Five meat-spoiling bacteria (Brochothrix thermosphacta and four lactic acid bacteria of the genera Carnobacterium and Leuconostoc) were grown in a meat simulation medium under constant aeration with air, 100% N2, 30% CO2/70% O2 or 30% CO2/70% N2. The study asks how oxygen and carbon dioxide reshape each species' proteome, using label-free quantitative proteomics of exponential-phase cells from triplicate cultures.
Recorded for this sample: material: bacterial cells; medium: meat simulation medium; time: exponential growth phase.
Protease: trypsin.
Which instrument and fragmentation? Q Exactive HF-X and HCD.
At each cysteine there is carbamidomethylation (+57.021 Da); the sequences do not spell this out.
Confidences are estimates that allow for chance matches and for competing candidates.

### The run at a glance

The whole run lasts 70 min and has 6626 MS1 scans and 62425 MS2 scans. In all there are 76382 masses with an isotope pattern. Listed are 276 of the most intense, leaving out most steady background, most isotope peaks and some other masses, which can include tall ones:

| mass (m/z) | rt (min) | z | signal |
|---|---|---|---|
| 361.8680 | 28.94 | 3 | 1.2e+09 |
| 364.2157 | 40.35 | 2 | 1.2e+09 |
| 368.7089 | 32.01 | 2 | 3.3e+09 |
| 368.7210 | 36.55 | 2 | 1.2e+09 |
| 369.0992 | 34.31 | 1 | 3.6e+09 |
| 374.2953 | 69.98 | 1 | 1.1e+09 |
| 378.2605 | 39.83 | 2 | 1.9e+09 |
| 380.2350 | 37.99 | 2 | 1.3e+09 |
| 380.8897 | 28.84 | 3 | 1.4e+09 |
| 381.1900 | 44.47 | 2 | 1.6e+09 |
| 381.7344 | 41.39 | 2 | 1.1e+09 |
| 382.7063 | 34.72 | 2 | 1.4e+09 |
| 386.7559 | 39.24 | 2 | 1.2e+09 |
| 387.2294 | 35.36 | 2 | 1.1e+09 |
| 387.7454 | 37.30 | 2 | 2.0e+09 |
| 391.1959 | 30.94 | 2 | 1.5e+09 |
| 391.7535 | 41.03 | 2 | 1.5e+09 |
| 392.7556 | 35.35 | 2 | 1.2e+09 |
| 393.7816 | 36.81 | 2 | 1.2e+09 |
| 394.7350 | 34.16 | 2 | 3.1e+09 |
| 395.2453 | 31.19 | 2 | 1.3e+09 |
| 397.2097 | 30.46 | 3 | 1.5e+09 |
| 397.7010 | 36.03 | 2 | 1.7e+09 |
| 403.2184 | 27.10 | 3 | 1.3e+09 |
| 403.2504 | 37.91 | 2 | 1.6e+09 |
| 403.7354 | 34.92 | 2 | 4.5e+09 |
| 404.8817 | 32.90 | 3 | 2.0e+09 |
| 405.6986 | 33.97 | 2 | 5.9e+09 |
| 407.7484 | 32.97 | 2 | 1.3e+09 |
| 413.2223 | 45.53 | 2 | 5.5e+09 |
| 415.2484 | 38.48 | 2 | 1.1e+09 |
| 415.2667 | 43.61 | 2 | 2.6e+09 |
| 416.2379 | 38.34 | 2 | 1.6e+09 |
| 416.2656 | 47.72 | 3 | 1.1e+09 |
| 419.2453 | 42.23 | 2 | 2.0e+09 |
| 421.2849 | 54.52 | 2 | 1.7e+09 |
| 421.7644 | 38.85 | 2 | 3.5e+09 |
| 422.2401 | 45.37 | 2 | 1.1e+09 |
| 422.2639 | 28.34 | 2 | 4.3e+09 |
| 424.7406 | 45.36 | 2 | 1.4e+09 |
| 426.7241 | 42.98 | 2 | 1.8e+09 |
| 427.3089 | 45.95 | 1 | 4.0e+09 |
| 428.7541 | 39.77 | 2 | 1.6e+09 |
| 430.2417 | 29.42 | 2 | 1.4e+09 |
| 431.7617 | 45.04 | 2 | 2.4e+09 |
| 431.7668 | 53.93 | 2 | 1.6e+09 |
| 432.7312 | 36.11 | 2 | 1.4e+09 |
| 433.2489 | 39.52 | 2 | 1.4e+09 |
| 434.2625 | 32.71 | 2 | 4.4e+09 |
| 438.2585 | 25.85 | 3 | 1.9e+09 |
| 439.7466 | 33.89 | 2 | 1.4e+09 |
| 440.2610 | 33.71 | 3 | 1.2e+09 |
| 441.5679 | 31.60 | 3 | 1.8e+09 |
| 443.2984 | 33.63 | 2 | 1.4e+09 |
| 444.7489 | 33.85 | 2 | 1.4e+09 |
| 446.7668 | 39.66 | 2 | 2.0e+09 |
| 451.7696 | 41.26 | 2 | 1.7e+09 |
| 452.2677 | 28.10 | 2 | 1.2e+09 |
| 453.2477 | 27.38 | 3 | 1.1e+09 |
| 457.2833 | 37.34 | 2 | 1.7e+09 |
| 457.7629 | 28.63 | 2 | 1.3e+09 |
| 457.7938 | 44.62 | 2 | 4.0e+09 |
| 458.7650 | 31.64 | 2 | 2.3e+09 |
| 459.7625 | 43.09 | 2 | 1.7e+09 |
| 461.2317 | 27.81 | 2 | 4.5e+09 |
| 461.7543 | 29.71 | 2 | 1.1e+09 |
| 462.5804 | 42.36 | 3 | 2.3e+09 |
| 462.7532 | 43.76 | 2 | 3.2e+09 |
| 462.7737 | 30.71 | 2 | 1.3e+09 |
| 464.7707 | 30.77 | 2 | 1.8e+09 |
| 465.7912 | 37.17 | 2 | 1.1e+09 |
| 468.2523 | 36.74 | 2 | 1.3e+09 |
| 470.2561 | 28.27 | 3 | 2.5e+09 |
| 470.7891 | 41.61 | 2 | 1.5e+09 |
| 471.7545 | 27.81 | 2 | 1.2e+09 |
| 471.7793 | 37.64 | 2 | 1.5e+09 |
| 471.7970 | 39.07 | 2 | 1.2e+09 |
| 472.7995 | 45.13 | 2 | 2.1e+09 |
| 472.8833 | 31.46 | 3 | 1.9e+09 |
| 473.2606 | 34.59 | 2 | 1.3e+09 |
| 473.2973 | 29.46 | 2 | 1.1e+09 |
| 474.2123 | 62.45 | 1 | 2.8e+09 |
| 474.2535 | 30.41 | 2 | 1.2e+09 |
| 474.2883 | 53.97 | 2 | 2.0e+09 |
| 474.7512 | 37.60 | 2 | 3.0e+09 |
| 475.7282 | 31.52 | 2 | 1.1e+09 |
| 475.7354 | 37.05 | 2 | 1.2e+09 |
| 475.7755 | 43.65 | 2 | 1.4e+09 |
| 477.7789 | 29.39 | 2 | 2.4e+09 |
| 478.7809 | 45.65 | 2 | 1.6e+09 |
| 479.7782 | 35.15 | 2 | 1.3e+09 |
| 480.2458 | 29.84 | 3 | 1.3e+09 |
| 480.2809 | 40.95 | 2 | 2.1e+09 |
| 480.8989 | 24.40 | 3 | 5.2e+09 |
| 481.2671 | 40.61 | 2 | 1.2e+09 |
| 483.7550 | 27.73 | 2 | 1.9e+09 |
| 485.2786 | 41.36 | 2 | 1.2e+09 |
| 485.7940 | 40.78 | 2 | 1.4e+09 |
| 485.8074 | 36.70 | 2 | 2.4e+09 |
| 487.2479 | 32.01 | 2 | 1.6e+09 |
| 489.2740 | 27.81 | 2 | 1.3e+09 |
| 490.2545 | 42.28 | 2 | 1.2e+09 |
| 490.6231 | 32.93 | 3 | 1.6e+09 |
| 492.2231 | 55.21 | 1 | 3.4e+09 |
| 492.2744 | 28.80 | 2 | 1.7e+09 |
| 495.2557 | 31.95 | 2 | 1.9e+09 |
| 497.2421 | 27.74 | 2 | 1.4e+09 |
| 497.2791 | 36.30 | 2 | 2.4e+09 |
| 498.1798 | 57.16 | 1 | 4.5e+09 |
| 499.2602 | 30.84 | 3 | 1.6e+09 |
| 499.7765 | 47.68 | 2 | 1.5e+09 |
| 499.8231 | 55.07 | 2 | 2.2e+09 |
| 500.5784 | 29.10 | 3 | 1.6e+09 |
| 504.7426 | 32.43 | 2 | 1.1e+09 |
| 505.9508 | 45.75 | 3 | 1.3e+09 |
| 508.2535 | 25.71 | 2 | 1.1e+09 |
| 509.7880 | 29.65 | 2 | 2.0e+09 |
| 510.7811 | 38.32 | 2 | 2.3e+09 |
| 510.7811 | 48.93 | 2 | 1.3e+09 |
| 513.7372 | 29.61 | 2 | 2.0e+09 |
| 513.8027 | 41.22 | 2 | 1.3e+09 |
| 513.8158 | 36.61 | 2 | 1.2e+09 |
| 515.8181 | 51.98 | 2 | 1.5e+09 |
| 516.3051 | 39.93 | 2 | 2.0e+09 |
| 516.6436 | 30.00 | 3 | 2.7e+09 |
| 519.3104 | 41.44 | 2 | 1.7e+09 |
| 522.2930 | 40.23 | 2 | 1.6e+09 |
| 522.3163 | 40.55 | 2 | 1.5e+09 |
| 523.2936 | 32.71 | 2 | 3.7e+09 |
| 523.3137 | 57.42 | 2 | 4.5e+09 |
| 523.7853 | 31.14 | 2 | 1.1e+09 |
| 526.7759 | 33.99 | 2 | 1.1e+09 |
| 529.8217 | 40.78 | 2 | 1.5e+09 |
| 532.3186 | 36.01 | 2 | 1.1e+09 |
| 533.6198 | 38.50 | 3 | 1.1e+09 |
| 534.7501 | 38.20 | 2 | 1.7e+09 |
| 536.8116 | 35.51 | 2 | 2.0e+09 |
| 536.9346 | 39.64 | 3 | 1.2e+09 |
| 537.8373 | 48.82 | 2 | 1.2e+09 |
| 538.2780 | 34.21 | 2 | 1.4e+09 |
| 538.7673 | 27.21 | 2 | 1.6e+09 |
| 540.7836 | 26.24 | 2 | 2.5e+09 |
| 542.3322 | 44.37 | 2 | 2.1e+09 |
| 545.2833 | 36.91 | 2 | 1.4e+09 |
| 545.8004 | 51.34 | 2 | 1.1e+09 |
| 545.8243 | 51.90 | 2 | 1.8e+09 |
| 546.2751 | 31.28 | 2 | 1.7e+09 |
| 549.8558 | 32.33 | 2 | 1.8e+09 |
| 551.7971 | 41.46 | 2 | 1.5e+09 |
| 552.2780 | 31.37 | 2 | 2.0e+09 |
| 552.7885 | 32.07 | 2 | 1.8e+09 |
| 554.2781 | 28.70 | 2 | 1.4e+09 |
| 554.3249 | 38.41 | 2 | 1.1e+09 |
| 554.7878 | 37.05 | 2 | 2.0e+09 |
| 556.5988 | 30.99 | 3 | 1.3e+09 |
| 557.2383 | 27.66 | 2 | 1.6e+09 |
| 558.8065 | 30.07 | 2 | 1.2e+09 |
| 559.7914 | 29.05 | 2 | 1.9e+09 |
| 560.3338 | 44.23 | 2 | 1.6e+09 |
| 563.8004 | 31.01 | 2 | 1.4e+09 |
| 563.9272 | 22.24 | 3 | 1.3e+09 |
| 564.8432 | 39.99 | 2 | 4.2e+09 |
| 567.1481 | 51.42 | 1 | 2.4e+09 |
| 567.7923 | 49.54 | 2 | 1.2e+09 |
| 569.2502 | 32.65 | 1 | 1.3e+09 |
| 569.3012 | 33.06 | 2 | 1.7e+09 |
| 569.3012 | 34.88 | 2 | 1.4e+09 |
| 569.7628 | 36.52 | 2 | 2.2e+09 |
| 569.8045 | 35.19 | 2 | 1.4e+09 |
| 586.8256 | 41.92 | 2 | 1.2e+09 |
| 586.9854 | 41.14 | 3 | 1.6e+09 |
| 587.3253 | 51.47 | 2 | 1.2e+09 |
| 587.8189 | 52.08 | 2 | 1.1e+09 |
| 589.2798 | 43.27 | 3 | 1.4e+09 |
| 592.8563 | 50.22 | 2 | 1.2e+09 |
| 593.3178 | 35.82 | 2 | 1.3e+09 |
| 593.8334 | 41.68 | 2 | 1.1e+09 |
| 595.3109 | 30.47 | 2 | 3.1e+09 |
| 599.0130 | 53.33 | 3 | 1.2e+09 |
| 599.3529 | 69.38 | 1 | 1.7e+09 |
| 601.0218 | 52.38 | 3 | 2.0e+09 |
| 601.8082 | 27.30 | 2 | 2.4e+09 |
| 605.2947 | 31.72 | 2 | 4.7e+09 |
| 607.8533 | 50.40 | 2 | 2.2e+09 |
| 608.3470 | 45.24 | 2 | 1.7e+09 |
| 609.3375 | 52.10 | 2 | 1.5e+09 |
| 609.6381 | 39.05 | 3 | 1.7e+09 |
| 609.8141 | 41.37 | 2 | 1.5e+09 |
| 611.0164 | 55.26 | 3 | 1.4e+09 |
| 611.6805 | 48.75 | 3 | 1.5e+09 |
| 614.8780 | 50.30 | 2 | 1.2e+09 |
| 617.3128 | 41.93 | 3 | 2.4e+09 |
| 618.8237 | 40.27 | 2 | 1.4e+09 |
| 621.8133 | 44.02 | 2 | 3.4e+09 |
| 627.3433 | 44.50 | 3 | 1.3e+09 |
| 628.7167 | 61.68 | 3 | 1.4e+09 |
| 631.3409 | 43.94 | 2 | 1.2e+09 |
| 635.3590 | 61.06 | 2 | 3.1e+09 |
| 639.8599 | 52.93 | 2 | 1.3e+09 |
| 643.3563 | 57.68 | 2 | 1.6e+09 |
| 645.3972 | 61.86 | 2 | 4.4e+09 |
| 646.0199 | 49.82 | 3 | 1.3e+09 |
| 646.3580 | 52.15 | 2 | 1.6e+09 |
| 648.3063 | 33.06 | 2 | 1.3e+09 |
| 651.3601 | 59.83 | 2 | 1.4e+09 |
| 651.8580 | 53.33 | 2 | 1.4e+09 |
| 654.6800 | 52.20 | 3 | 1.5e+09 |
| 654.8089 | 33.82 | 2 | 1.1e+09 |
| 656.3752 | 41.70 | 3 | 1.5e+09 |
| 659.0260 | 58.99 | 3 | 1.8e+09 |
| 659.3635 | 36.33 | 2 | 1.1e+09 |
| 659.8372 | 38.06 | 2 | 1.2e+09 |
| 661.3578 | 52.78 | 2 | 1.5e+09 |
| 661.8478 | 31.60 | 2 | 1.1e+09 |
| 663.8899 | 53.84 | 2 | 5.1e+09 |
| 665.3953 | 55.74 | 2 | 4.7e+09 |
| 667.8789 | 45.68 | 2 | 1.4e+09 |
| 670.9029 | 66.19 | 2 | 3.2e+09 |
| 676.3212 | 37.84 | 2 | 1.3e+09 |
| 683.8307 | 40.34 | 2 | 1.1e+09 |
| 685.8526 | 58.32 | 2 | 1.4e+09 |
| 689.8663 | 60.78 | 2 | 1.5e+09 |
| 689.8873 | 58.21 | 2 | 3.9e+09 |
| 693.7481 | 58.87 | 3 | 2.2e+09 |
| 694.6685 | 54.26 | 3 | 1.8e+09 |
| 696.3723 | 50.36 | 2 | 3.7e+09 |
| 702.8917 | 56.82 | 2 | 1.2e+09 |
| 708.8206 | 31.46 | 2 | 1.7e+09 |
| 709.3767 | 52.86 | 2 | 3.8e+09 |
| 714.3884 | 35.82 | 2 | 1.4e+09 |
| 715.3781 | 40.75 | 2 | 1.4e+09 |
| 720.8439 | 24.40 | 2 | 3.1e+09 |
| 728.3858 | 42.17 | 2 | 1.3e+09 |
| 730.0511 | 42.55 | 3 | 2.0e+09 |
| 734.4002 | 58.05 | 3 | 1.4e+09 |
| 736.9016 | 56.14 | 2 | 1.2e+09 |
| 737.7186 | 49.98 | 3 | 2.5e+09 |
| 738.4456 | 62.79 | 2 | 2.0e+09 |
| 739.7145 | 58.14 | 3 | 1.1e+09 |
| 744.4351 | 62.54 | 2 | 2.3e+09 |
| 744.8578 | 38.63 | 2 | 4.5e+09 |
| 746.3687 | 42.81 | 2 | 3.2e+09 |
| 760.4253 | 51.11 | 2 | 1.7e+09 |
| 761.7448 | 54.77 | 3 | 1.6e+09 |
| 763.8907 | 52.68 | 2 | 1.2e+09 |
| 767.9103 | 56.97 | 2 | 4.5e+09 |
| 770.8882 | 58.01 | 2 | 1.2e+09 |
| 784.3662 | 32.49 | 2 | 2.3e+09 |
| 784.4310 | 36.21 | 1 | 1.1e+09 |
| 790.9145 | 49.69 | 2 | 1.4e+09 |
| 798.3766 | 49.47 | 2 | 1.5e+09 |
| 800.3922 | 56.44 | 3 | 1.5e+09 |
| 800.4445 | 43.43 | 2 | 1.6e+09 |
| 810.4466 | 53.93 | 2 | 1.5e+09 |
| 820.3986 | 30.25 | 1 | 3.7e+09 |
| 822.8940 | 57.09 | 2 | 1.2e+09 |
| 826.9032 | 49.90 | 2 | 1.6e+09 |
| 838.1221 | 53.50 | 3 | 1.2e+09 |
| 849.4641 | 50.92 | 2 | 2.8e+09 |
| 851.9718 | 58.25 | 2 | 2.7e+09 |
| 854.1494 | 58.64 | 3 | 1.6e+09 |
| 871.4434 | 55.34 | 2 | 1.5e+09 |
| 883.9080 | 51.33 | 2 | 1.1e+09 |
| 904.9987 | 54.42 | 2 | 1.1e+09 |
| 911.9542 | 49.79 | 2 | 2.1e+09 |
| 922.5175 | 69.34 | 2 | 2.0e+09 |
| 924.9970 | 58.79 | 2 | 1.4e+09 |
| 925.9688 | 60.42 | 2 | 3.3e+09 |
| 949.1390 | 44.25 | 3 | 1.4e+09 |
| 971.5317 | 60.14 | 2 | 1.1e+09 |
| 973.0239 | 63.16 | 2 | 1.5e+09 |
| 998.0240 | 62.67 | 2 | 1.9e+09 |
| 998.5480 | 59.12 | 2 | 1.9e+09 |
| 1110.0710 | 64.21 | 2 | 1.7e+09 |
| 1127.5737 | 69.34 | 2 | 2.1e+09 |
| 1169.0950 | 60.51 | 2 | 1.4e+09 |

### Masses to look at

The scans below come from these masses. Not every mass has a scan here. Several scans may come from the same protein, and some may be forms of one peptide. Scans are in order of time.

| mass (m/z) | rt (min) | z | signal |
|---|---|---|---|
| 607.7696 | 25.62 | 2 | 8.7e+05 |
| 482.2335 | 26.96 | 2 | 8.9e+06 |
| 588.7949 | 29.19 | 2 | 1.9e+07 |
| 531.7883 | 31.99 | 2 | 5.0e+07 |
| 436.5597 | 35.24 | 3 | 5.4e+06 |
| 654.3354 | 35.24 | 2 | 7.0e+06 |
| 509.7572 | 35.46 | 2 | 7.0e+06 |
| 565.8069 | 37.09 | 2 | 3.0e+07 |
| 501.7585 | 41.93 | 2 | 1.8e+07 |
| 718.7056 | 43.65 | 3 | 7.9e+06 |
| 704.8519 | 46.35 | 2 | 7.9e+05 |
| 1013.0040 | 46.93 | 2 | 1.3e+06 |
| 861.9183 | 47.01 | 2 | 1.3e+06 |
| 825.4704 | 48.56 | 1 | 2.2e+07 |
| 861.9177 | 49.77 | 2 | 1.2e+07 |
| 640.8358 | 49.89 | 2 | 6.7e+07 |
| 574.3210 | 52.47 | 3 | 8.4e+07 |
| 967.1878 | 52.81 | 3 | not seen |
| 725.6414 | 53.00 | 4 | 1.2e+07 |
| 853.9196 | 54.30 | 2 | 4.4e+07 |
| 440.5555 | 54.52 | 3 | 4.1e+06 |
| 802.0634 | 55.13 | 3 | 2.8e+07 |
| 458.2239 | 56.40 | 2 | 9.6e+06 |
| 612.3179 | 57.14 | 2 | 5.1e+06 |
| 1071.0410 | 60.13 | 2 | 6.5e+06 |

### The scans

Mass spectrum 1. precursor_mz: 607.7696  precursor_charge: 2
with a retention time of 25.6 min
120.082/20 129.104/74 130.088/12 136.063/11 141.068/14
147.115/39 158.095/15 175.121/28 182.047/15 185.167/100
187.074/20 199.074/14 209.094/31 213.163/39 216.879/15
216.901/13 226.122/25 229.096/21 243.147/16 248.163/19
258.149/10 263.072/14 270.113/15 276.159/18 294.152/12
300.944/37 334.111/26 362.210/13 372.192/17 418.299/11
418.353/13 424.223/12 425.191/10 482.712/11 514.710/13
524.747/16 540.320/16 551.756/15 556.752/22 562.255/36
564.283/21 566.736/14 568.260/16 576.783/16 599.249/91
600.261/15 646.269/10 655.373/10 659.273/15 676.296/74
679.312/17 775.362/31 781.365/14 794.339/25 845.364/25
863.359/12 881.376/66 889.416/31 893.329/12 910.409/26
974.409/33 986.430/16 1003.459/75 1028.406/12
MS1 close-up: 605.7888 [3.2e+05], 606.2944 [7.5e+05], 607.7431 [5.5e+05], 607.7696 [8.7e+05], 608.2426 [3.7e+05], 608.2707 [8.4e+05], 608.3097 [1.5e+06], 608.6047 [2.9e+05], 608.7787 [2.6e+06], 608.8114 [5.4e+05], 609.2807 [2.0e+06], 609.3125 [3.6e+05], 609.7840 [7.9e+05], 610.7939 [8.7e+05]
Proposed peptide: unassigned

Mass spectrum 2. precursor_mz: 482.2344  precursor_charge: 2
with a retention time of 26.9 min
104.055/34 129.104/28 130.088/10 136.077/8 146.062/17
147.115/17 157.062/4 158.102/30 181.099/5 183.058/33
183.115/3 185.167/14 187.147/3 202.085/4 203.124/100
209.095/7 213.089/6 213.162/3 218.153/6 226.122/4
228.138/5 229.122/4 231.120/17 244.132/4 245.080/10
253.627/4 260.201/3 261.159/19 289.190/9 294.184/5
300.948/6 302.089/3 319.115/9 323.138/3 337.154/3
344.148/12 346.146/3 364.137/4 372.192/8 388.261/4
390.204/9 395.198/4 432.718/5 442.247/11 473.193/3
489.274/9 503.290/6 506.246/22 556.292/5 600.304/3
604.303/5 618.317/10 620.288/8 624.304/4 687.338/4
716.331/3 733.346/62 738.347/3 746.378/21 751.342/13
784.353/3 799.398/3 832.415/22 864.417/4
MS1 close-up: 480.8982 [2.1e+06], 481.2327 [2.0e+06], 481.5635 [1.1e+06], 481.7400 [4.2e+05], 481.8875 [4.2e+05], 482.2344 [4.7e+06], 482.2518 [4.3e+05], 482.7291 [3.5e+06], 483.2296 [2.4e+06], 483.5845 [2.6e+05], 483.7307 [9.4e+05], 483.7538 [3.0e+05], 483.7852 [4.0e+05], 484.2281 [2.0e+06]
Proposed peptide: MVDEVENK
Confidence: confident, 99%
Matched peaks:
104.055  M immonium
129.104  y1-H2O
130.088  y1-NH3
147.115  y1
203.124  a2
229.122  EV internal
231.120  b2
244.132  y2-NH3
245.080  DE internal
261.159  y2
344.148  VDE internal
346.146  b3
372.192  y3-H2O
390.204  y3
473.193  DEVE internal
489.274  y4
600.304  y5-H2O
618.317  y5
733.346  y6
832.415  y7

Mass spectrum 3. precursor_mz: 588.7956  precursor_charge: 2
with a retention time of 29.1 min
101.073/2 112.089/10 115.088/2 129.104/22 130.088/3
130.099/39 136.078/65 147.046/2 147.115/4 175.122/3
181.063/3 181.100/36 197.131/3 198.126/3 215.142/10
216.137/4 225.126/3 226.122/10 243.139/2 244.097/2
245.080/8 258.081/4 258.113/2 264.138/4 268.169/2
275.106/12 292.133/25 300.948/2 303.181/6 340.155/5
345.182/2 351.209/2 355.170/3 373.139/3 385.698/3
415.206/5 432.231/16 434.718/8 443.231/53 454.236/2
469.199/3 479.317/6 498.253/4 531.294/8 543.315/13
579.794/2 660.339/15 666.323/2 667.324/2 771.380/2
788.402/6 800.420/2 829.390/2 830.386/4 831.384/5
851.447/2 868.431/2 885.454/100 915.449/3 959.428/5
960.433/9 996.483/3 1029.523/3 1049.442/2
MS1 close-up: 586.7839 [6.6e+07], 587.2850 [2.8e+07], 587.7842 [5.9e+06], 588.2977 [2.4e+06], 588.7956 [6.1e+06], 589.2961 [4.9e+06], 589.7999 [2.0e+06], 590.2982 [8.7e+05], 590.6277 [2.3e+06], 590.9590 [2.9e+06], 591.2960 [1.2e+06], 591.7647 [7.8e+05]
Proposed peptide: YQPQEVEAGR
Confidence: confident, 99%
Matched peaks:
101.073  Q immonium
112.089  R-NH3 immonium
136.078  Y immonium
175.122  y1
198.126  QP-CO internal
226.122  QP internal
258.113  QE internal
264.138  a2
275.106  b2-NH3
292.133  b2
303.181  y3
385.698  y7-H2O^2+
434.718  y8-NH3^2+
443.231  y8^2+
454.236  PQEV internal
498.253  y9-H2O^2+
531.294  y5
579.794  prec-H2O^2+
660.339  y6
771.380  y7-NH3
788.402  y7
868.431  y8-NH3
885.454  y8
996.483  y9-NH3

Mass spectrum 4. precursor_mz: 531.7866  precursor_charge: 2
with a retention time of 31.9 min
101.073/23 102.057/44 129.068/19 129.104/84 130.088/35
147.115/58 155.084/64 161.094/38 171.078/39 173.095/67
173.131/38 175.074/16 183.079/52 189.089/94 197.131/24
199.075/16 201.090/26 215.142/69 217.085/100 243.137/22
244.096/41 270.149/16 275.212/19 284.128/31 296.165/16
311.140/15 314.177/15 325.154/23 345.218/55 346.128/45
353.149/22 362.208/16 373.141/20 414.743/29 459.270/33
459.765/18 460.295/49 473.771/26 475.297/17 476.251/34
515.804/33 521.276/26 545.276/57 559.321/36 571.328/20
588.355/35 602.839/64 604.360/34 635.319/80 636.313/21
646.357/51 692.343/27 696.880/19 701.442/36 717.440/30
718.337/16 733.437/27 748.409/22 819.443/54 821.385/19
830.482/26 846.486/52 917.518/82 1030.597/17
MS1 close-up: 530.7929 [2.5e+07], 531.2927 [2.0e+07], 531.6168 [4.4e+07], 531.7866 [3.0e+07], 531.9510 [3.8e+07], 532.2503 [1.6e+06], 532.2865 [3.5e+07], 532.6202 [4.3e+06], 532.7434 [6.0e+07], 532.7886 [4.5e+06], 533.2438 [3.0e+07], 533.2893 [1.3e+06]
Proposed peptide: SEELKMPTK
Confidence: confident, 99%
Matched peaks:
102.057  E immonium
129.104  y1-H2O
130.088  y1-NH3
147.115  y1
189.089  a2
199.075  b2-H2O
217.085  b2
345.218  y3
346.128  b3
414.743  y7-H2O^2+
604.360  y5
717.440  y6
846.486  y7
Likely also present: EIAINSGTTR, charge 2, m/z 531.29; its peaks: b2 243.137, b3 314.177, y5 521.276, y6 635.319, y7 748.409, y8 819.443

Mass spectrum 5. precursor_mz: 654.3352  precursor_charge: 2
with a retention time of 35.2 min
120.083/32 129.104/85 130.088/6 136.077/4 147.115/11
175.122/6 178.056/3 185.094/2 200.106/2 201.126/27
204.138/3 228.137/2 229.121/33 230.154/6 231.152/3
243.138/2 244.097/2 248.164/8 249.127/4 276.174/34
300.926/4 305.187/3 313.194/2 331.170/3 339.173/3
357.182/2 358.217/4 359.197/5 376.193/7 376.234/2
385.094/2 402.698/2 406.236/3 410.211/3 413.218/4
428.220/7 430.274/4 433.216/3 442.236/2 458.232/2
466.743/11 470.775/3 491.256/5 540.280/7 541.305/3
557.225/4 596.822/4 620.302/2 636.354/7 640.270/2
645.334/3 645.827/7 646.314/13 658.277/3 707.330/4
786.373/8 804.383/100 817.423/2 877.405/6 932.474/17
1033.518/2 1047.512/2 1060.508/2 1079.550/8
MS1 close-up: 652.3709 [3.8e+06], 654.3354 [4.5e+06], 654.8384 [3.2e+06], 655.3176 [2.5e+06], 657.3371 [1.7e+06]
Proposed peptide: DLFKPSEDQTK
Confidence: confident, 99%
Matched peaks:
120.083  F immonium
129.104  y1-H2O
130.088  y1-NH3
147.115  y1
185.094  PS internal
201.126  a2
229.121  b2
230.154  y2-H2O
244.097  DQ internal
248.164  y2
276.174  FK internal
313.194  KPS internal
358.217  y3-H2O
359.197  y3-NH3
376.193  b3
402.698  y7^2+
442.236  KPSE internal
458.232  y8-NH3^2+
466.743  y8^2+
491.256  y4
540.280  y9^2+
557.225  PSEDQ internal
596.822  y10^2+
620.302  y5
645.334  prec-H2O^2+
645.827  prec-NH3^2+
658.277  PSEDQT internal
707.330  y6
786.373  y7-H2O
804.383  y7
817.423  b7
932.474  y8
1060.508  b9
1079.550  y9

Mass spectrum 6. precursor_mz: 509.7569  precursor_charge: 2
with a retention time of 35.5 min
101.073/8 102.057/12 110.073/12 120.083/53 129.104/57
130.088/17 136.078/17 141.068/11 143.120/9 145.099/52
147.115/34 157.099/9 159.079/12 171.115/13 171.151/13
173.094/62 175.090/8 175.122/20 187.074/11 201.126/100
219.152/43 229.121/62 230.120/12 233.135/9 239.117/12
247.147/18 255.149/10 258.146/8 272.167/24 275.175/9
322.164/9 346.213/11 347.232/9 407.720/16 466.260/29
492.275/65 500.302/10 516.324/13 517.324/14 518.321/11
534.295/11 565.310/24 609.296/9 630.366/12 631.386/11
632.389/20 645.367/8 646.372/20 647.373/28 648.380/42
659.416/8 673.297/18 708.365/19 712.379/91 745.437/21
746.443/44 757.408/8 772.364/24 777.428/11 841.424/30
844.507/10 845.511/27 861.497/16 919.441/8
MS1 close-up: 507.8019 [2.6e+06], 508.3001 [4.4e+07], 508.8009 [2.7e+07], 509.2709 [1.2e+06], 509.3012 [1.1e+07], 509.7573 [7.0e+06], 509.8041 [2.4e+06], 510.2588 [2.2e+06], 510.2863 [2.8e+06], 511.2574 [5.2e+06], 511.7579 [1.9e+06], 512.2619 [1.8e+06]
Proposed peptide: VFVSM(ox)YEK
Confidence: fairly confident, 95%
Matched peaks:
102.057  E immonium
120.083  F immonium
129.104  y1-H2O
130.088  y1-NH3
136.078  Y immonium
147.115  y1
219.152  a2
247.147  b2
258.146  y2-H2O
346.213  b3
609.296  y5-CH4SO
673.297  y5
708.365  y6-CH4SO
772.364  y6
919.441  y7

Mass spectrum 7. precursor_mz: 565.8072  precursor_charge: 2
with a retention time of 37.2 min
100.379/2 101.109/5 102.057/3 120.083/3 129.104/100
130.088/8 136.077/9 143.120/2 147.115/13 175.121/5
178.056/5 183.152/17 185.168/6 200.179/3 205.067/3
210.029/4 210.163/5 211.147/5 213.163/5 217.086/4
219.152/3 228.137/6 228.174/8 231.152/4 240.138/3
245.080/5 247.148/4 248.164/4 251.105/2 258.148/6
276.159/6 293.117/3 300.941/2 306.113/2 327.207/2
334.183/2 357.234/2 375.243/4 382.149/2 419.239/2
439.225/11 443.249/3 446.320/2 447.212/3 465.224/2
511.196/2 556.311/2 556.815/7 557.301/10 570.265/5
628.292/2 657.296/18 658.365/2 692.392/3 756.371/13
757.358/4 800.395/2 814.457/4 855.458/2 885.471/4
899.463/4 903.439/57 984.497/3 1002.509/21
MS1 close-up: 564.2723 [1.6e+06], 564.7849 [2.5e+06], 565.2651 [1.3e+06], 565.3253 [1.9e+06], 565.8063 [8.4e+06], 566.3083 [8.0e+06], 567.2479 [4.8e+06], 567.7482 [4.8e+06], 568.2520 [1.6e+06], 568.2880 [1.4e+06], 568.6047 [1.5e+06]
Proposed peptide: KVFVSMYEK
Confidence: confident, 99%
Matched peaks:
101.109  a1
102.057  E immonium
120.083  F immonium
129.104  y1-H2O
130.088  y1-NH3
136.077  Y immonium
147.115  y1
200.179  a2
210.163  b2-H2O
211.147  b2-NH3
219.152  VF-CO internal
228.174  b2
247.148  VF internal
258.148  y2-H2O
276.159  y2
293.117  YE internal
334.183  FVS internal
357.234  b3-H2O
375.243  b3
382.149  SMY internal
439.225  y3
465.224  FVSM internal
511.196  SMYE internal
570.265  y4
657.296  y5
692.392  b6
756.371  y6
855.458  b7
903.439  y7
984.497  b8
1002.509  y8

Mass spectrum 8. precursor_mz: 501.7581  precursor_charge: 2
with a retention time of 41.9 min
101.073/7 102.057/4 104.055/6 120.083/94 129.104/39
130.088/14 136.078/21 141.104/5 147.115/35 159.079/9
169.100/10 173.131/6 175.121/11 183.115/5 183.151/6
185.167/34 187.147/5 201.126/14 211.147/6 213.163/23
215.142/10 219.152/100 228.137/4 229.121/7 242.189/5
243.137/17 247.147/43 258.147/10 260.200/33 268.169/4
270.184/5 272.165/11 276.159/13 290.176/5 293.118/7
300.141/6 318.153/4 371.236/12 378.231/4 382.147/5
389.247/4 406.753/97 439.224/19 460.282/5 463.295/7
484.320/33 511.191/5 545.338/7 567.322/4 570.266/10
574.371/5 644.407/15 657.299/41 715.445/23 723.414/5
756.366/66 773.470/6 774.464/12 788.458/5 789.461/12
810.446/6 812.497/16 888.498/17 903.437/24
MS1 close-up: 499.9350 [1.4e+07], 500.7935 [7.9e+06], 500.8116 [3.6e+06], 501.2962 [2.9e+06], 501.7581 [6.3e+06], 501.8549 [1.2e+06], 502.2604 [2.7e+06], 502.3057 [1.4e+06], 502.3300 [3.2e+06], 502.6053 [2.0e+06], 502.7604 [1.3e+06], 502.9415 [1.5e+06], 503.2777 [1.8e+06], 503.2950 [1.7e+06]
Against scan 6, this peptide measures about 16.00 Da lighter. Recurring here: that scan's b2 and y1. Shifted by that mass: scan 6's y5 to 657.299, y6 to 756.366, y7 to 903.437.
Proposed peptide: VFVSMYEK
Confidence: confident, 99%
Matched peaks:
102.057  E immonium
104.055  M immonium
120.083  F immonium
129.104  y1-H2O
130.088  y1-NH3
136.078  Y immonium
147.115  y1
219.152  a2
247.147  b2
258.147  y2-H2O
276.159  y2
293.118  YE internal
300.141  VSM-H2O internal
318.153  VSM internal
382.147  SMY internal
439.224  y3
511.191  SMYE internal
570.266  y4
657.299  y5
756.366  y6
903.437  y7

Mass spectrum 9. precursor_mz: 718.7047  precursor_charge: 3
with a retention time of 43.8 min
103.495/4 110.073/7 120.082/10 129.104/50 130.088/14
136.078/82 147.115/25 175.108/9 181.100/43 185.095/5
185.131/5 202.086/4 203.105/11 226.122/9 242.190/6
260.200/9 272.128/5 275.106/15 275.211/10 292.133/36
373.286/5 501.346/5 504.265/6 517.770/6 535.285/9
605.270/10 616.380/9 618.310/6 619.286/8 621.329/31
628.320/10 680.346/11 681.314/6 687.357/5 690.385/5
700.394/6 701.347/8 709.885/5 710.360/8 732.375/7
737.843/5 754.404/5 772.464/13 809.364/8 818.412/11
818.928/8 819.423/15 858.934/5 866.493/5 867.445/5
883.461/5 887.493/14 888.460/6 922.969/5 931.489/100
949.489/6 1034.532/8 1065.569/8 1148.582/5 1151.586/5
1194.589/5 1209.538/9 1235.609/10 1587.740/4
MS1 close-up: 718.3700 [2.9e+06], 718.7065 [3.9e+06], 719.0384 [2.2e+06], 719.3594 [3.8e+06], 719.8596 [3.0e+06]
Proposed peptide: YQPQEVEAGRYEEWLKK at M+1
Confidence: fairly confident, 90%
Matched peaks:
129.104  y1-H2O
130.088  y1-NH3
136.078  Y immonium
147.115  y1
275.106  b2-NH3
275.211  y2
292.133  b2
621.329  y15^3+
754.404  y12^2+
818.928  y13^2+
819.423  y13^2+ M+1
922.969  y15-NH3^2+
931.489  y15^2+

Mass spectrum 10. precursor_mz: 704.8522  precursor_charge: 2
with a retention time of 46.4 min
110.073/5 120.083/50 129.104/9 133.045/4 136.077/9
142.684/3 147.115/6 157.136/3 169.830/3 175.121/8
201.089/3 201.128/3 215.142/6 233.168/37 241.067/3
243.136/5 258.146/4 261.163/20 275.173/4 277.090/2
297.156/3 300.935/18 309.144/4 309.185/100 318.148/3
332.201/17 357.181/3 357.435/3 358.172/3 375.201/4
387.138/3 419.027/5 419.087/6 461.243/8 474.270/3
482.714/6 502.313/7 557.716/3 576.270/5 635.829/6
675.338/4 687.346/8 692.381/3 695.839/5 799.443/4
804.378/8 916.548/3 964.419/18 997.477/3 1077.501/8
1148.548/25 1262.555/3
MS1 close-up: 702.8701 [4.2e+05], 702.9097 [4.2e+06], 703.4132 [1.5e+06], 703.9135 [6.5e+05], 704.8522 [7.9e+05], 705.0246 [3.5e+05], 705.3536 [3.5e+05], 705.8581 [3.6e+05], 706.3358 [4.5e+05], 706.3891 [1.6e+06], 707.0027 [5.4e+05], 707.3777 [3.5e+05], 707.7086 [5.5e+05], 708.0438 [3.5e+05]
Proposed peptide: FIALCEVDGEQK
Confidence: confident, 99%
Matched peaks:
120.083  F immonium
129.104  y1-H2O
133.045  C(cam) immonium
147.115  y1
233.168  a2
258.146  y2-NH3
261.163  b2
275.173  y2
332.201  b3
461.243  y4
482.714  y8^2+
576.270  y5
675.338  y6
695.839  prec-H2O^2+
804.378  y7
964.419  y8
1077.501  y9
1148.548  y10

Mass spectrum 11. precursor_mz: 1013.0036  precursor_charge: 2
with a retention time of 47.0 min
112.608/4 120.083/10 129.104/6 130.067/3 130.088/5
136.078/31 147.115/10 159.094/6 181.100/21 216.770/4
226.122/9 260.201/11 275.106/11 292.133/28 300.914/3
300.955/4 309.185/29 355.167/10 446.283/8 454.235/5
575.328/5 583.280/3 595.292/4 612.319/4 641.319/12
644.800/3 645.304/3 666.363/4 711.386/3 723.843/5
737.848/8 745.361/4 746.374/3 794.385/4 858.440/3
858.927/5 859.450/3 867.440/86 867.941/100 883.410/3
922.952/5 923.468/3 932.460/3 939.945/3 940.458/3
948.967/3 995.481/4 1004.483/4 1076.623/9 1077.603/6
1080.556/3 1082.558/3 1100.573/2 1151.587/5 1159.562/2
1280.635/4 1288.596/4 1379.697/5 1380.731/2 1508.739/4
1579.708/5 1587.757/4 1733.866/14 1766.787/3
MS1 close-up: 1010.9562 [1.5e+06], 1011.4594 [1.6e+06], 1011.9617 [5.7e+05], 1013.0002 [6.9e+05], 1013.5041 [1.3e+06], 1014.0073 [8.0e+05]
Relative to scan 3, this peptide measures about 848.42 Da heavier. Recurring here: scan 3's b2. Moved by the same mass: scan 3's y3 to 1151.587 (y9 here), y5 to 1379.697 (y11 here), y6 to 1508.739 (y12 here), y8 to 1733.866 (y14 here).
Proposed peptide: YQPQEVEAGRYEEWLK
Confidence: confident, 99%
Matched peaks:
129.104  y1-H2O
130.088  y1-NH3
136.078  Y immonium
147.115  y1
159.094  W immonium
226.122  QP internal
260.201  y2
275.106  b2-NH3
292.133  b2
355.167  PQE internal
446.283  y3
454.235  PQEV internal
575.328  y4
583.280  PQEVE internal
745.361  b6
746.374  y12-NH3^2+
858.440  y14-H2O^2+
858.927  y14-NH3^2+
867.440  y6
883.410  b14^2+
922.952  y15-NH3^2+
939.945  b15^2+
1004.483  prec-NH3^2+
1080.556  y8
1151.587  y9
1280.635  y10
1379.697  y11
1508.739  y12
1579.708  b13
1733.866  y14

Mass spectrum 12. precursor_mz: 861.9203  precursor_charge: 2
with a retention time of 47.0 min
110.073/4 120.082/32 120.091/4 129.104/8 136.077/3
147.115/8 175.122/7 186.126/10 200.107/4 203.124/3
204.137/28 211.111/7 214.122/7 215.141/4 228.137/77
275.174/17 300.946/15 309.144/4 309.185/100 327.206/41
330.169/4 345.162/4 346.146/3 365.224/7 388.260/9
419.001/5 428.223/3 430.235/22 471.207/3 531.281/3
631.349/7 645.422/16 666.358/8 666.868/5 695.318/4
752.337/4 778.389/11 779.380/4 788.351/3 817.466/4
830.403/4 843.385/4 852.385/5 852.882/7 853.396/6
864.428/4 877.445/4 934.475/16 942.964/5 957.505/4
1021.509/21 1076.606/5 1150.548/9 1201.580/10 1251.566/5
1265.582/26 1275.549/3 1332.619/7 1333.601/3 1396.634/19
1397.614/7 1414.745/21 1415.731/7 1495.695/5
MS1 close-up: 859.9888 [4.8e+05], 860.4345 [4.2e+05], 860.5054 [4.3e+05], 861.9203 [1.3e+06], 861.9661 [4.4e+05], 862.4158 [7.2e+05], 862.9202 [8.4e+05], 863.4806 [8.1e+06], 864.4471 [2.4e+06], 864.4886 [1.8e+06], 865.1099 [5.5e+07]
Proposed peptide: INVMDESGVM(ox)NELAGK
Confidence: confident, 99%
Matched peaks:
129.104  y1-H2O
147.115  y1
186.126  y2-H2O
204.137  y2
211.111  b2-NH3
214.122  NV internal
228.137  b2
275.174  y3
327.206  b3
345.162  NVM internal
346.146  VMD internal
388.260  y4
631.349  y6
778.389  y7
853.396  prec-NH3^2+
934.475  y9
957.505  y10-CH4SO
1021.509  y10
1150.548  y11
1201.580  y12-CH4SO
1265.582  y12
1332.619  y13-CH4SO
1396.634  y13
1495.695  y14

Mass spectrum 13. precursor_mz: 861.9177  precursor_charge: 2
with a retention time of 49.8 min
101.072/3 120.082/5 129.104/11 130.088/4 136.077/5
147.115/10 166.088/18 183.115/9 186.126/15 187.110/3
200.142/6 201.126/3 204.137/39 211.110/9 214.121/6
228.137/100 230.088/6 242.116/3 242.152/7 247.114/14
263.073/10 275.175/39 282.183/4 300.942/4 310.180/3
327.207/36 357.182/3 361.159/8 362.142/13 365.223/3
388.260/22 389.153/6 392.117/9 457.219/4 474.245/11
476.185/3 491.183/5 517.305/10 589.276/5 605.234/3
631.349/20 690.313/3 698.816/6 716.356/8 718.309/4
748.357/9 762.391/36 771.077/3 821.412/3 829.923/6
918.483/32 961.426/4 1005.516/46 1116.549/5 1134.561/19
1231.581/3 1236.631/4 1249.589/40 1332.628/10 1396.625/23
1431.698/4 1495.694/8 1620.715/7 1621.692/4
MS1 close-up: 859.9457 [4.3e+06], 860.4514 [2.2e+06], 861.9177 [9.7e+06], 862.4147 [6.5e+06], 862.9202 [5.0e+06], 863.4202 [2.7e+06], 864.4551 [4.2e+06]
Same precursor as scan 12, but 3 min later. A modification may sit on another residue here, which would move the fragments between the two sites. The peaks in common include scan 12's b3, y1, y2, y3, y4, y6, y13 and y14.
Proposed peptide: INVM(ox)DESGVMNELAGK
Confidence: confident, 99%
Matched peaks:
129.104  y1-H2O
130.088  y1-NH3
147.115  y1
186.126  y2-H2O
187.110  y2-NH3
200.142  a2
204.137  y2
211.110  b2-NH3
214.121  NV internal
228.137  b2
242.152  LAG internal
247.114  VM(ox) internal
263.073  M(ox)D internal
275.175  y3
310.180  b3-NH3
327.207  b3
357.182  NEL internal
361.159  NVM(ox) internal
362.142  VM(ox)D internal
388.260  y4
392.117  M(ox)DE internal
457.219  b4-NH3
474.245  b4
476.185  NVM(ox)D internal
491.183  VM(ox)DE internal
517.305  y5
589.276  b5
631.349  y6
698.816  y13^2+
716.356  y14-CH4SO^2+
748.357  y14^2+
762.391  y7
918.483  y9
1005.516  y10
1116.549  y11-H2O
1134.561  y11
1231.581  y12-H2O
1249.589  y12
1332.628  y13-CH4SO
1396.625  y13
1431.698  y14-CH4SO
1495.694  y14

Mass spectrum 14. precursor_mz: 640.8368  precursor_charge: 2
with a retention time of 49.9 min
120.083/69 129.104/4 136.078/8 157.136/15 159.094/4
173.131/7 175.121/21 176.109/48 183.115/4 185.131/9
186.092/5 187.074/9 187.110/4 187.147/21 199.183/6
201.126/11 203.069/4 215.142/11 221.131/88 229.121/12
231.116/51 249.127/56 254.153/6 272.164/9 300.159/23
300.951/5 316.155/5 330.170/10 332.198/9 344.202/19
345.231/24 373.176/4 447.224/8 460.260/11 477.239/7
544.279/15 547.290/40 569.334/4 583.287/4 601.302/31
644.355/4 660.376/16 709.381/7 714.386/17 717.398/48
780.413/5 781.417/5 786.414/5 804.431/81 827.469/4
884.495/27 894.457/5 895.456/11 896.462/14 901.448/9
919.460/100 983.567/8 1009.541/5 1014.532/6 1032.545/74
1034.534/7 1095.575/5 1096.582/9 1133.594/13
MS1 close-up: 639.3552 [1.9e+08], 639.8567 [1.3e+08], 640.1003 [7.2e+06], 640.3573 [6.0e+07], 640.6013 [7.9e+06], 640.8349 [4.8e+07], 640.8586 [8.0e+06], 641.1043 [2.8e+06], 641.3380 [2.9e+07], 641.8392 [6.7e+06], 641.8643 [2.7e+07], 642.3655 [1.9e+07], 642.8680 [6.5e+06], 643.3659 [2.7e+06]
Proposed peptide: FTLDSGLSDAVR
Confidence: confident, 99%
Matched peaks:
120.083  F immonium
173.131  LS-CO internal
175.121  y1
183.115  LS-H2O internal
187.074  DA internal
187.147  TL-CO internal
201.126  LS internal
203.069  DS internal
215.142  TL internal
221.131  a2
229.121  LD internal
231.116  b2-H2O
249.127  b2
316.155  LDS internal
330.170  TLD internal
344.202  b3-H2O
345.231  y3
373.176  LDSG internal
460.260  y4
477.239  b4
547.290  y5
660.376  y6
717.398  y7
786.414  y8-H2O
804.431  y8
901.448  y9-H2O
919.460  y9
1014.532  y10-H2O
1032.545  y10
1133.594  y11

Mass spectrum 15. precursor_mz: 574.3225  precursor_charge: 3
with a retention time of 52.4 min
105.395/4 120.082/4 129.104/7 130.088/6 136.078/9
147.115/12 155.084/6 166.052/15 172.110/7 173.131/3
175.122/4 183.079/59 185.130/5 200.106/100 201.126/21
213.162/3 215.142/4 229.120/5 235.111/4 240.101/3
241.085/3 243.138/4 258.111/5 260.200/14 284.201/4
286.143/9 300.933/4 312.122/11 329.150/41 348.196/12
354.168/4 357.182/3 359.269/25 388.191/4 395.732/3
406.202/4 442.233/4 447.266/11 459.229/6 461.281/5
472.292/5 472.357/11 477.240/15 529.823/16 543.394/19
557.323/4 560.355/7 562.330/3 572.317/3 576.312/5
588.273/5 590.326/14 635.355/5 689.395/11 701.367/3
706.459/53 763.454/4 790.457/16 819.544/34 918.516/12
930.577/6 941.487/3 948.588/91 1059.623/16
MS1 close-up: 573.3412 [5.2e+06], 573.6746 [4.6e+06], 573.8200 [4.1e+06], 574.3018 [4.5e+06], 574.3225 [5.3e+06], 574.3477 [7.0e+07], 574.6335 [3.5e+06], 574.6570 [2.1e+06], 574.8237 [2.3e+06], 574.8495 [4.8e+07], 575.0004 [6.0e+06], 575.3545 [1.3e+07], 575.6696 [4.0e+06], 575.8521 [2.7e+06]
Proposed peptide: unassigned

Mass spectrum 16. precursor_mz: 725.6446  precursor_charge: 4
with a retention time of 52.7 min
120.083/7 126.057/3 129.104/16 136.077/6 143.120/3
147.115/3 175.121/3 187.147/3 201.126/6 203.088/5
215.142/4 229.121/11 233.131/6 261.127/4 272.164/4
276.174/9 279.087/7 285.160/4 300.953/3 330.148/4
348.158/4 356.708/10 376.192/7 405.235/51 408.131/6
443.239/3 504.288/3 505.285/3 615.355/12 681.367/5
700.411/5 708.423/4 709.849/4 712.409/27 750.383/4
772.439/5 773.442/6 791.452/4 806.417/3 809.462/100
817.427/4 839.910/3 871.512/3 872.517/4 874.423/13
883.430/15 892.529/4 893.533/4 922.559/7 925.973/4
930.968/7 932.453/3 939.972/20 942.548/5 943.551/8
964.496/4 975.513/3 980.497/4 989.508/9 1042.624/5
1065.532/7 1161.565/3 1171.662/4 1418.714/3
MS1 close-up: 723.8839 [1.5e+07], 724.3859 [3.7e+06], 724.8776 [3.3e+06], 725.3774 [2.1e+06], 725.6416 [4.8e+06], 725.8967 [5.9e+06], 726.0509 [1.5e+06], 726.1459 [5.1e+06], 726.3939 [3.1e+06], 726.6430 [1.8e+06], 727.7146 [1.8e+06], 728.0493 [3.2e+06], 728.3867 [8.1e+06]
Compared with scan 5, this peptide measures about 1591.89 Da heavier. Recurring here: scan 5's b2, b3, b7 and y1.
Proposed peptide: DLFKPSEDQTKEPYSIVIPPPNVTGK
Confidence: confident, 99%
Matched peaks:
120.083  F immonium
129.104  y1-H2O
136.077  Y immonium
147.115  y1
201.126  a2
229.121  b2
233.131  PY-CO internal
261.127  PY internal
276.174  FK internal
330.148  PYS-H2O internal
348.158  PYS internal
356.708  y7^2+
376.192  b3
405.235  y8^2+
504.288  b4
505.285  PPPNV internal
615.355  y6
709.849  b12^2+
712.409  y7
791.452  y8-H2O
809.462  y8
817.427  b7
839.910  b14^2+
874.423  b15-H2O^2+
883.430  b15^2+
930.968  b16-H2O^2+
932.453  b8
939.972  b16^2+
980.497  b17-H2O^2+
989.508  b17^2+
1161.565  b10

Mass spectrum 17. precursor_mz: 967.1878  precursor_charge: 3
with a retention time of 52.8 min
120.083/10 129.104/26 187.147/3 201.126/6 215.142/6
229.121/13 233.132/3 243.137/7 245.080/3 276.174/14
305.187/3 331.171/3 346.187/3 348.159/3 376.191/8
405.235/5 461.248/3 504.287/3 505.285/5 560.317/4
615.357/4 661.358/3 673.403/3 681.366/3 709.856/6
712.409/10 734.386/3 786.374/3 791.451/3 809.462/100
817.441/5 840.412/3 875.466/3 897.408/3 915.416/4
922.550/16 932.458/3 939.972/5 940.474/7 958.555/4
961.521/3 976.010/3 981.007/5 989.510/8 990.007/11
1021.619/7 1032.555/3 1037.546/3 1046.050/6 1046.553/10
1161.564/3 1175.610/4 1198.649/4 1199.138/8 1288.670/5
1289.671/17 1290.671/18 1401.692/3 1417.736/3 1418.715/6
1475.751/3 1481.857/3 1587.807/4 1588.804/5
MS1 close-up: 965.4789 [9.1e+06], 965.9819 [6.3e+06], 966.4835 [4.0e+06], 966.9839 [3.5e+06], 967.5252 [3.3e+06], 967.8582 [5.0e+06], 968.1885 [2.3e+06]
The same neutral mass as scan 16, at another charge and at about the same time. The peaks in common include scan 16's b10, b12^2+, b16^2+, b17^2+, y6, y7, y8 and y8^2+.
Proposed peptide: DLFKPSEDQTKEPYSIVIPPPNVTGK
Confidence: fairly confident, 90%
Matched peaks:
120.083  F immonium
129.104  y1-H2O
201.126  a2
229.121  b2
245.080  ED internal
276.174  FK internal
305.187  y3
348.159  PYS internal
376.191  b3
405.235  y8^2+
461.248  PYSI internal
504.287  b4
505.285  PPPNV internal
560.317  PYSIV internal
615.357  y6
673.403  PYSIVI internal
709.856  b12^2+
712.409  y7
791.451  y8-H2O
809.462  y8
915.416  b8-NH3
922.550  y9
932.458  b8
939.972  b16^2+
940.474  b16^2+ M+1
961.521  prec-NH3^3+
989.510  b17^2+
990.007  b17^2+ M+1
1021.619  y10
1037.546  b18-NH3^2+
1046.050  b18^2+
1046.553  b18^2+ M+1
1161.564  b10
1289.671  b23-NH3^2+
1481.857  y14

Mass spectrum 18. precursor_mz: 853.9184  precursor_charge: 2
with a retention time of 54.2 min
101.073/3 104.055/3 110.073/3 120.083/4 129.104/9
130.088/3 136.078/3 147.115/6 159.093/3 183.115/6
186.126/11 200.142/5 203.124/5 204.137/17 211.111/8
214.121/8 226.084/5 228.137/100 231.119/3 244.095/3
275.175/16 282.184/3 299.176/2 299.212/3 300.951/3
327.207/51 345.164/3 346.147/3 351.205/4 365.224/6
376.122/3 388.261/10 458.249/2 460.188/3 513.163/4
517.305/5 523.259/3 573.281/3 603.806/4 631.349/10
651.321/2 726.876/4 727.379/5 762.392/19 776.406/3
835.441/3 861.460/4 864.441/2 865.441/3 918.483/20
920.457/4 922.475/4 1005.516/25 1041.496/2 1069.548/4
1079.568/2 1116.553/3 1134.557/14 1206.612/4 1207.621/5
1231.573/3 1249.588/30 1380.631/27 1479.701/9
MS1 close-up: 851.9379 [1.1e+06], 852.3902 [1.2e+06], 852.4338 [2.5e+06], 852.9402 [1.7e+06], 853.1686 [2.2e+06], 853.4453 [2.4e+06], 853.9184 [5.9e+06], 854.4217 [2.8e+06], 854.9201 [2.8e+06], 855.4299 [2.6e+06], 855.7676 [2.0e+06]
Against scan 13, the neutral mass is about 16.00 Da lighter. Shared peaks include scan 13's y4, y5, y6, y7, y9, y10, y11 and y12. Shifted by that mass: scan 13's b4 to 458.249, b5 to 573.281, y13 to 1380.631, y14 to 1479.701.
Proposed peptide: INVMDESGVMNELAGK
Confidence: confident, 99%
Matched peaks:
104.055  M immonium
129.104  y1-H2O
130.088  y1-NH3
147.115  y1
186.126  y2-H2O
200.142  a2
203.124  VM-CO internal
204.137  y2
211.111  b2-NH3
214.121  NV internal
226.084  NE-H2O internal
228.137  b2
231.119  VM internal
244.095  NE internal
275.175  y3
299.212  a3
327.207  b3
345.164  NVM internal
346.147  VMD internal
376.122  MDE internal
388.261  y4
458.249  b4
517.305  y5
573.281  b5
631.349  y6
762.392  y7
861.460  y8
918.483  y9
1005.516  y10
1116.553  y11-H2O
1134.557  y11
1231.573  y12-H2O
1249.588  y12
1380.631  y13
1479.701  y14

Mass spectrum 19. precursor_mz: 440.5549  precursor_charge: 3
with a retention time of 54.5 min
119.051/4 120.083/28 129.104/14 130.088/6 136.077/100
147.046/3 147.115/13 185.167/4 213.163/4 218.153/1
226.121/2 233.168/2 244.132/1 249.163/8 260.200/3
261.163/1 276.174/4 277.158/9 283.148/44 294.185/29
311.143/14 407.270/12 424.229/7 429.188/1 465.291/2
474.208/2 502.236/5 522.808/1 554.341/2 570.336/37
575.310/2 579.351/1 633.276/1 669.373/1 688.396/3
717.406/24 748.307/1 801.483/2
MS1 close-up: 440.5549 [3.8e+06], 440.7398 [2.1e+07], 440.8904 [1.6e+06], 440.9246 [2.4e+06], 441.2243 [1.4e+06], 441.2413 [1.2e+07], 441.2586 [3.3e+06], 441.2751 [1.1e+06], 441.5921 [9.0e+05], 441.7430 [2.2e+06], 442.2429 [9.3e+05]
Proposed peptide: EFKDMDFFLK
Confidence: confident, 99%
Matched peaks:
120.083  F immonium
129.104  y1-H2O
130.088  y1-NH3
147.115  y1
260.200  y2
407.270  y3
502.236  b4-H2O
554.341  y4
633.276  b5-H2O
669.373  y5
748.307  b6-H2O

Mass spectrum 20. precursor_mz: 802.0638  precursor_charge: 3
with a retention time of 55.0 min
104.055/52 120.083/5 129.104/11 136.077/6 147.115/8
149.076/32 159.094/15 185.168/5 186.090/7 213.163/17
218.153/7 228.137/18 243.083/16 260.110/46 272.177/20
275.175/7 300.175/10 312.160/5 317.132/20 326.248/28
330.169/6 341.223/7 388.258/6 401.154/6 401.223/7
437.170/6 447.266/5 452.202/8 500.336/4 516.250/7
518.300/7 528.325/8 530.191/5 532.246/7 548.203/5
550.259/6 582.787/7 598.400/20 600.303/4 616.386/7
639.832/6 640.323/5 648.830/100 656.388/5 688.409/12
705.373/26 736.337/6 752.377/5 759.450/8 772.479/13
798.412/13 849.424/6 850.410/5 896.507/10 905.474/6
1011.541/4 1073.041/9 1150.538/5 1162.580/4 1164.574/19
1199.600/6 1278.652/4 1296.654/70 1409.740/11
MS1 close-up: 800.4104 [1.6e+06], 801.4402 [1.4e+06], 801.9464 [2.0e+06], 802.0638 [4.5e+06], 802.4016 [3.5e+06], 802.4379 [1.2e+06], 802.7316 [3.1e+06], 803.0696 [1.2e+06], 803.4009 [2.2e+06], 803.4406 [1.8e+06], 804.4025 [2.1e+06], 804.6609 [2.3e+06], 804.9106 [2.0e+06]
Proposed peptide: MQGYDTLWLPGMDHAGIATQAK
Confidence: confident, 99%
Matched peaks:
104.055  M immonium
129.104  y1-H2O
136.077  Y immonium
147.115  y1
159.094  W immonium
186.090  QG internal
218.153  y2
243.083  b2-NH3
260.110  b2
272.177  LW-CO internal
300.175  LW internal
312.160  DTL-H2O internal
317.132  b3
330.169  DTL internal
401.154  PGMD internal
401.223  TLW internal
437.170  GYDT internal
447.266  y4
516.250  DTLW internal
518.300  y5
600.303  y12^2+
639.832  y13-H2O^2+
640.323  y13-NH3^2+
648.830  y13^2+
688.409  y7
705.373  y14^2+
759.450  y8
798.412  y15^2+
896.507  y9
905.474  y17^2+
1011.541  y10
1073.041  y20^2+
1199.600  y12
1278.652  y13-H2O
1296.654  y13
1409.740  y14

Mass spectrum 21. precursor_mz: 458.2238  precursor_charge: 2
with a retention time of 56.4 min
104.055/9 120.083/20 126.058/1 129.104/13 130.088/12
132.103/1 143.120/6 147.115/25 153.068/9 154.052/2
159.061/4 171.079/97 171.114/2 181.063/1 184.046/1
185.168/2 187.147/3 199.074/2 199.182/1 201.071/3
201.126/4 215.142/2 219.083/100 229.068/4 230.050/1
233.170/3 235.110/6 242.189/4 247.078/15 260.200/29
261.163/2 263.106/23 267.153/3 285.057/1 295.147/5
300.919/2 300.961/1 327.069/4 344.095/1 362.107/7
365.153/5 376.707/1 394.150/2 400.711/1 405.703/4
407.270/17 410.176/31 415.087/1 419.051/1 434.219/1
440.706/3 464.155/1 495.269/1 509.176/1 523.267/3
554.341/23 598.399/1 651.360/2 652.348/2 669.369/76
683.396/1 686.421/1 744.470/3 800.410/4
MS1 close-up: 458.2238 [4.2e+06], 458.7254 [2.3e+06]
Compared with scan 19, this peptide measures about 404.21 Da lighter. The peaks in common include that scan's y1, y2, y3, y4 and y5.
Proposed peptide: DMDFFLK
Confidence: confident, 99%
Matched peaks:
104.055  M immonium
120.083  F immonium
129.104  y1-H2O
130.088  y1-NH3
147.115  y1
219.083  a2
229.068  b2-H2O
233.170  FL-CO internal
235.110  DF-CO internal
242.189  y2-H2O
247.078  b2
260.200  y2
261.163  FL internal
263.106  DF internal
267.153  FF-CO internal
295.147  FF internal
344.095  b3-H2O
362.107  b3
394.150  MDF internal
400.711  y6^2+
407.270  y3
410.176  DFF internal
509.176  b4
554.341  y4
651.360  y5-H2O
652.348  y5-NH3
669.369  y5
800.410  y6

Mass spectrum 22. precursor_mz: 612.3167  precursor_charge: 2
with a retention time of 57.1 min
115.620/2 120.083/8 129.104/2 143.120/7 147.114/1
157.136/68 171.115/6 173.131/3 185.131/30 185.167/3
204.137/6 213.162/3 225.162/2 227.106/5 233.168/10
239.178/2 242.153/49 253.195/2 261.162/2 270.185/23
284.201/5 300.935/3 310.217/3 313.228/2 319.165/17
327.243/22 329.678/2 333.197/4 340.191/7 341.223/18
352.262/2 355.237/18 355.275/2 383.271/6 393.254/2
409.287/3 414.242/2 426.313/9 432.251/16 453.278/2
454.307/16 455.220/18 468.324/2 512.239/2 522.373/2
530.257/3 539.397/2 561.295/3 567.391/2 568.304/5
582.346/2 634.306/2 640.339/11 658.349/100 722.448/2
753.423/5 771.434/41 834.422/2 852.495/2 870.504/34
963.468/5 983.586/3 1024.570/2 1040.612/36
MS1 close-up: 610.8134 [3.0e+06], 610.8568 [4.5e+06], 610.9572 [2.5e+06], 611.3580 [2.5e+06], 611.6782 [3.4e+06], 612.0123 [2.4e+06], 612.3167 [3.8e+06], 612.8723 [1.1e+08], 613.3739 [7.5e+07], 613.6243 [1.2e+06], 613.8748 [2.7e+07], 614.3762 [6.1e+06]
Proposed peptide: FIETVWDWK
Confidence: fairly confident, 90%
Matched peaks:
120.083  F immonium
129.104  y1-H2O
147.114  y1
233.168  a2
261.162  b2
333.197  y2
634.306  y4
834.422  y6
963.468  y7
Likely also present: AIGLVIPELNGK, charge 2, m/z 612.38; its peaks: b2 185.131, y2 204.137, b3 242.153, b4 355.237, b5 454.307, b6 567.391

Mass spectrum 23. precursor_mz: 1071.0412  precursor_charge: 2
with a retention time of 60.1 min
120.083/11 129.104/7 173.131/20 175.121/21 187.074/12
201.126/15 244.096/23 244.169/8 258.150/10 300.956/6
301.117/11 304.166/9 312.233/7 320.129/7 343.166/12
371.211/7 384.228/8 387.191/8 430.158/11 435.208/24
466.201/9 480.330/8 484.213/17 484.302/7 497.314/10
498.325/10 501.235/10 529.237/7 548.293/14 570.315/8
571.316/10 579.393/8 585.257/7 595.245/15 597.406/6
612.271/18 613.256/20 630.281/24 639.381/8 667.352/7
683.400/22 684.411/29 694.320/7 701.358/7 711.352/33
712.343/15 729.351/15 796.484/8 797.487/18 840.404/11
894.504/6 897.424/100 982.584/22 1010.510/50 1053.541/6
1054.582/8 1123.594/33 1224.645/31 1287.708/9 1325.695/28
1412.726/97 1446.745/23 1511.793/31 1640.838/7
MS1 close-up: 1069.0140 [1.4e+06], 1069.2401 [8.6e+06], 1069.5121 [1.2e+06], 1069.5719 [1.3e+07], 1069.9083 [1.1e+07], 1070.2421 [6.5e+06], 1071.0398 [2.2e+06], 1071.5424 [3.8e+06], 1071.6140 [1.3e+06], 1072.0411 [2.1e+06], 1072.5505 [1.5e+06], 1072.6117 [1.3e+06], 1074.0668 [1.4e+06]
Proposed peptide: SLGENEVSTTLIGEYIMER
Confidence: confident, 99%
Matched peaks:
173.131  a2
175.121  y1
187.074  GE internal
201.126  b2
244.096  EN internal
258.150  b3
301.117  GEN internal
304.166  y2
343.166  NEV internal
387.191  b4
435.208  y3
484.213  b5-NH3
501.235  b5
548.293  y4
612.271  b6-H2O
613.256  b6-NH3
630.281  b6
701.358  a7
711.352  y5
729.351  b7
840.404  y6
897.424  y7
1010.510  y8
1123.594  y9
1224.645  y10
1325.695  y11
1412.726  y12
1511.793  y13
1640.838  y14

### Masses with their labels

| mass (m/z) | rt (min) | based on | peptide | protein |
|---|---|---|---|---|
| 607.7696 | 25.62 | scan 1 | unlabelled | - |
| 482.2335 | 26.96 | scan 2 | MVDEVENK | nrdR |
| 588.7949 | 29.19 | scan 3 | YQPQEVEAGR | valS |
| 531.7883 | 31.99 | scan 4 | SEELKMPTK | valS |
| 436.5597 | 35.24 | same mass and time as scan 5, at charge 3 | DLFKPSEDQTK | valS |
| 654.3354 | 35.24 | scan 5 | DLFKPSEDQTK | valS |
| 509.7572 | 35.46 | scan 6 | VFVSM(ox)YEK | valS |
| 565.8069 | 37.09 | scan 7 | KVFVSMYEK | valS |
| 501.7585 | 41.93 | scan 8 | VFVSMYEK | valS |
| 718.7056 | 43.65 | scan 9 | YQPQEVEAGRYEEWLKK at M+1 | valS |
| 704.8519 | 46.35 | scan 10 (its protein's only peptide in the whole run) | FIALCEVDGEQK | sfsA (rests on one peptide) |
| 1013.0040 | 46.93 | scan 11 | YQPQEVEAGRYEEWLK | valS |
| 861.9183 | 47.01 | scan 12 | INVMDESGVM(ox)NELAGK | valS |
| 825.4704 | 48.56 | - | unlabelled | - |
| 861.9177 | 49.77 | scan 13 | INVM(ox)DESGVMNELAGK | valS |
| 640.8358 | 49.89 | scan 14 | FTLDSGLSDAVR | valS |
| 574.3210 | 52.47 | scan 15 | unlabelled | - |
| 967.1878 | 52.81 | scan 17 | DLFKPSEDQTKEPYSIVIPPPNVTGK | valS |
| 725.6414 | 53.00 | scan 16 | DLFKPSEDQTKEPYSIVIPPPNVTGK | valS |
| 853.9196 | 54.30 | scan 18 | INVMDESGVMNELAGK | valS |
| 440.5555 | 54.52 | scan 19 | EFKDMDFFLK | nrdR |
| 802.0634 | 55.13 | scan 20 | MQGYDTLWLPGMDHAGIATQAK | valS |
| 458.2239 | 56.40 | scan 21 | DMDFFLK | nrdR |
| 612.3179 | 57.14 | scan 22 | FIETVWDWK | valS |
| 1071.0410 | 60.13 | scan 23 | SLGENEVSTTLIGEYIMER | nrdR |

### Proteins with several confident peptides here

- Scans 2, 19, 21 and 23: 4 peptides of Transcriptional repressor NrdR (nrdR, A0AAW9JWU6). These scans cover residues 87-94, 97-115 and 133-142 of its 152 residues.
- Scans 3, 4, 5, 6, 7, 8, 9, 11, 12, 13, 14, 16, 17, 18, 20 and 22: 12 peptides of Valine--tRNA ligase (valS, A0AAW9KDL0). These scans cover residues 2-53, 74-95, 115-123, 148-168 and 297-312 of its 881 residues.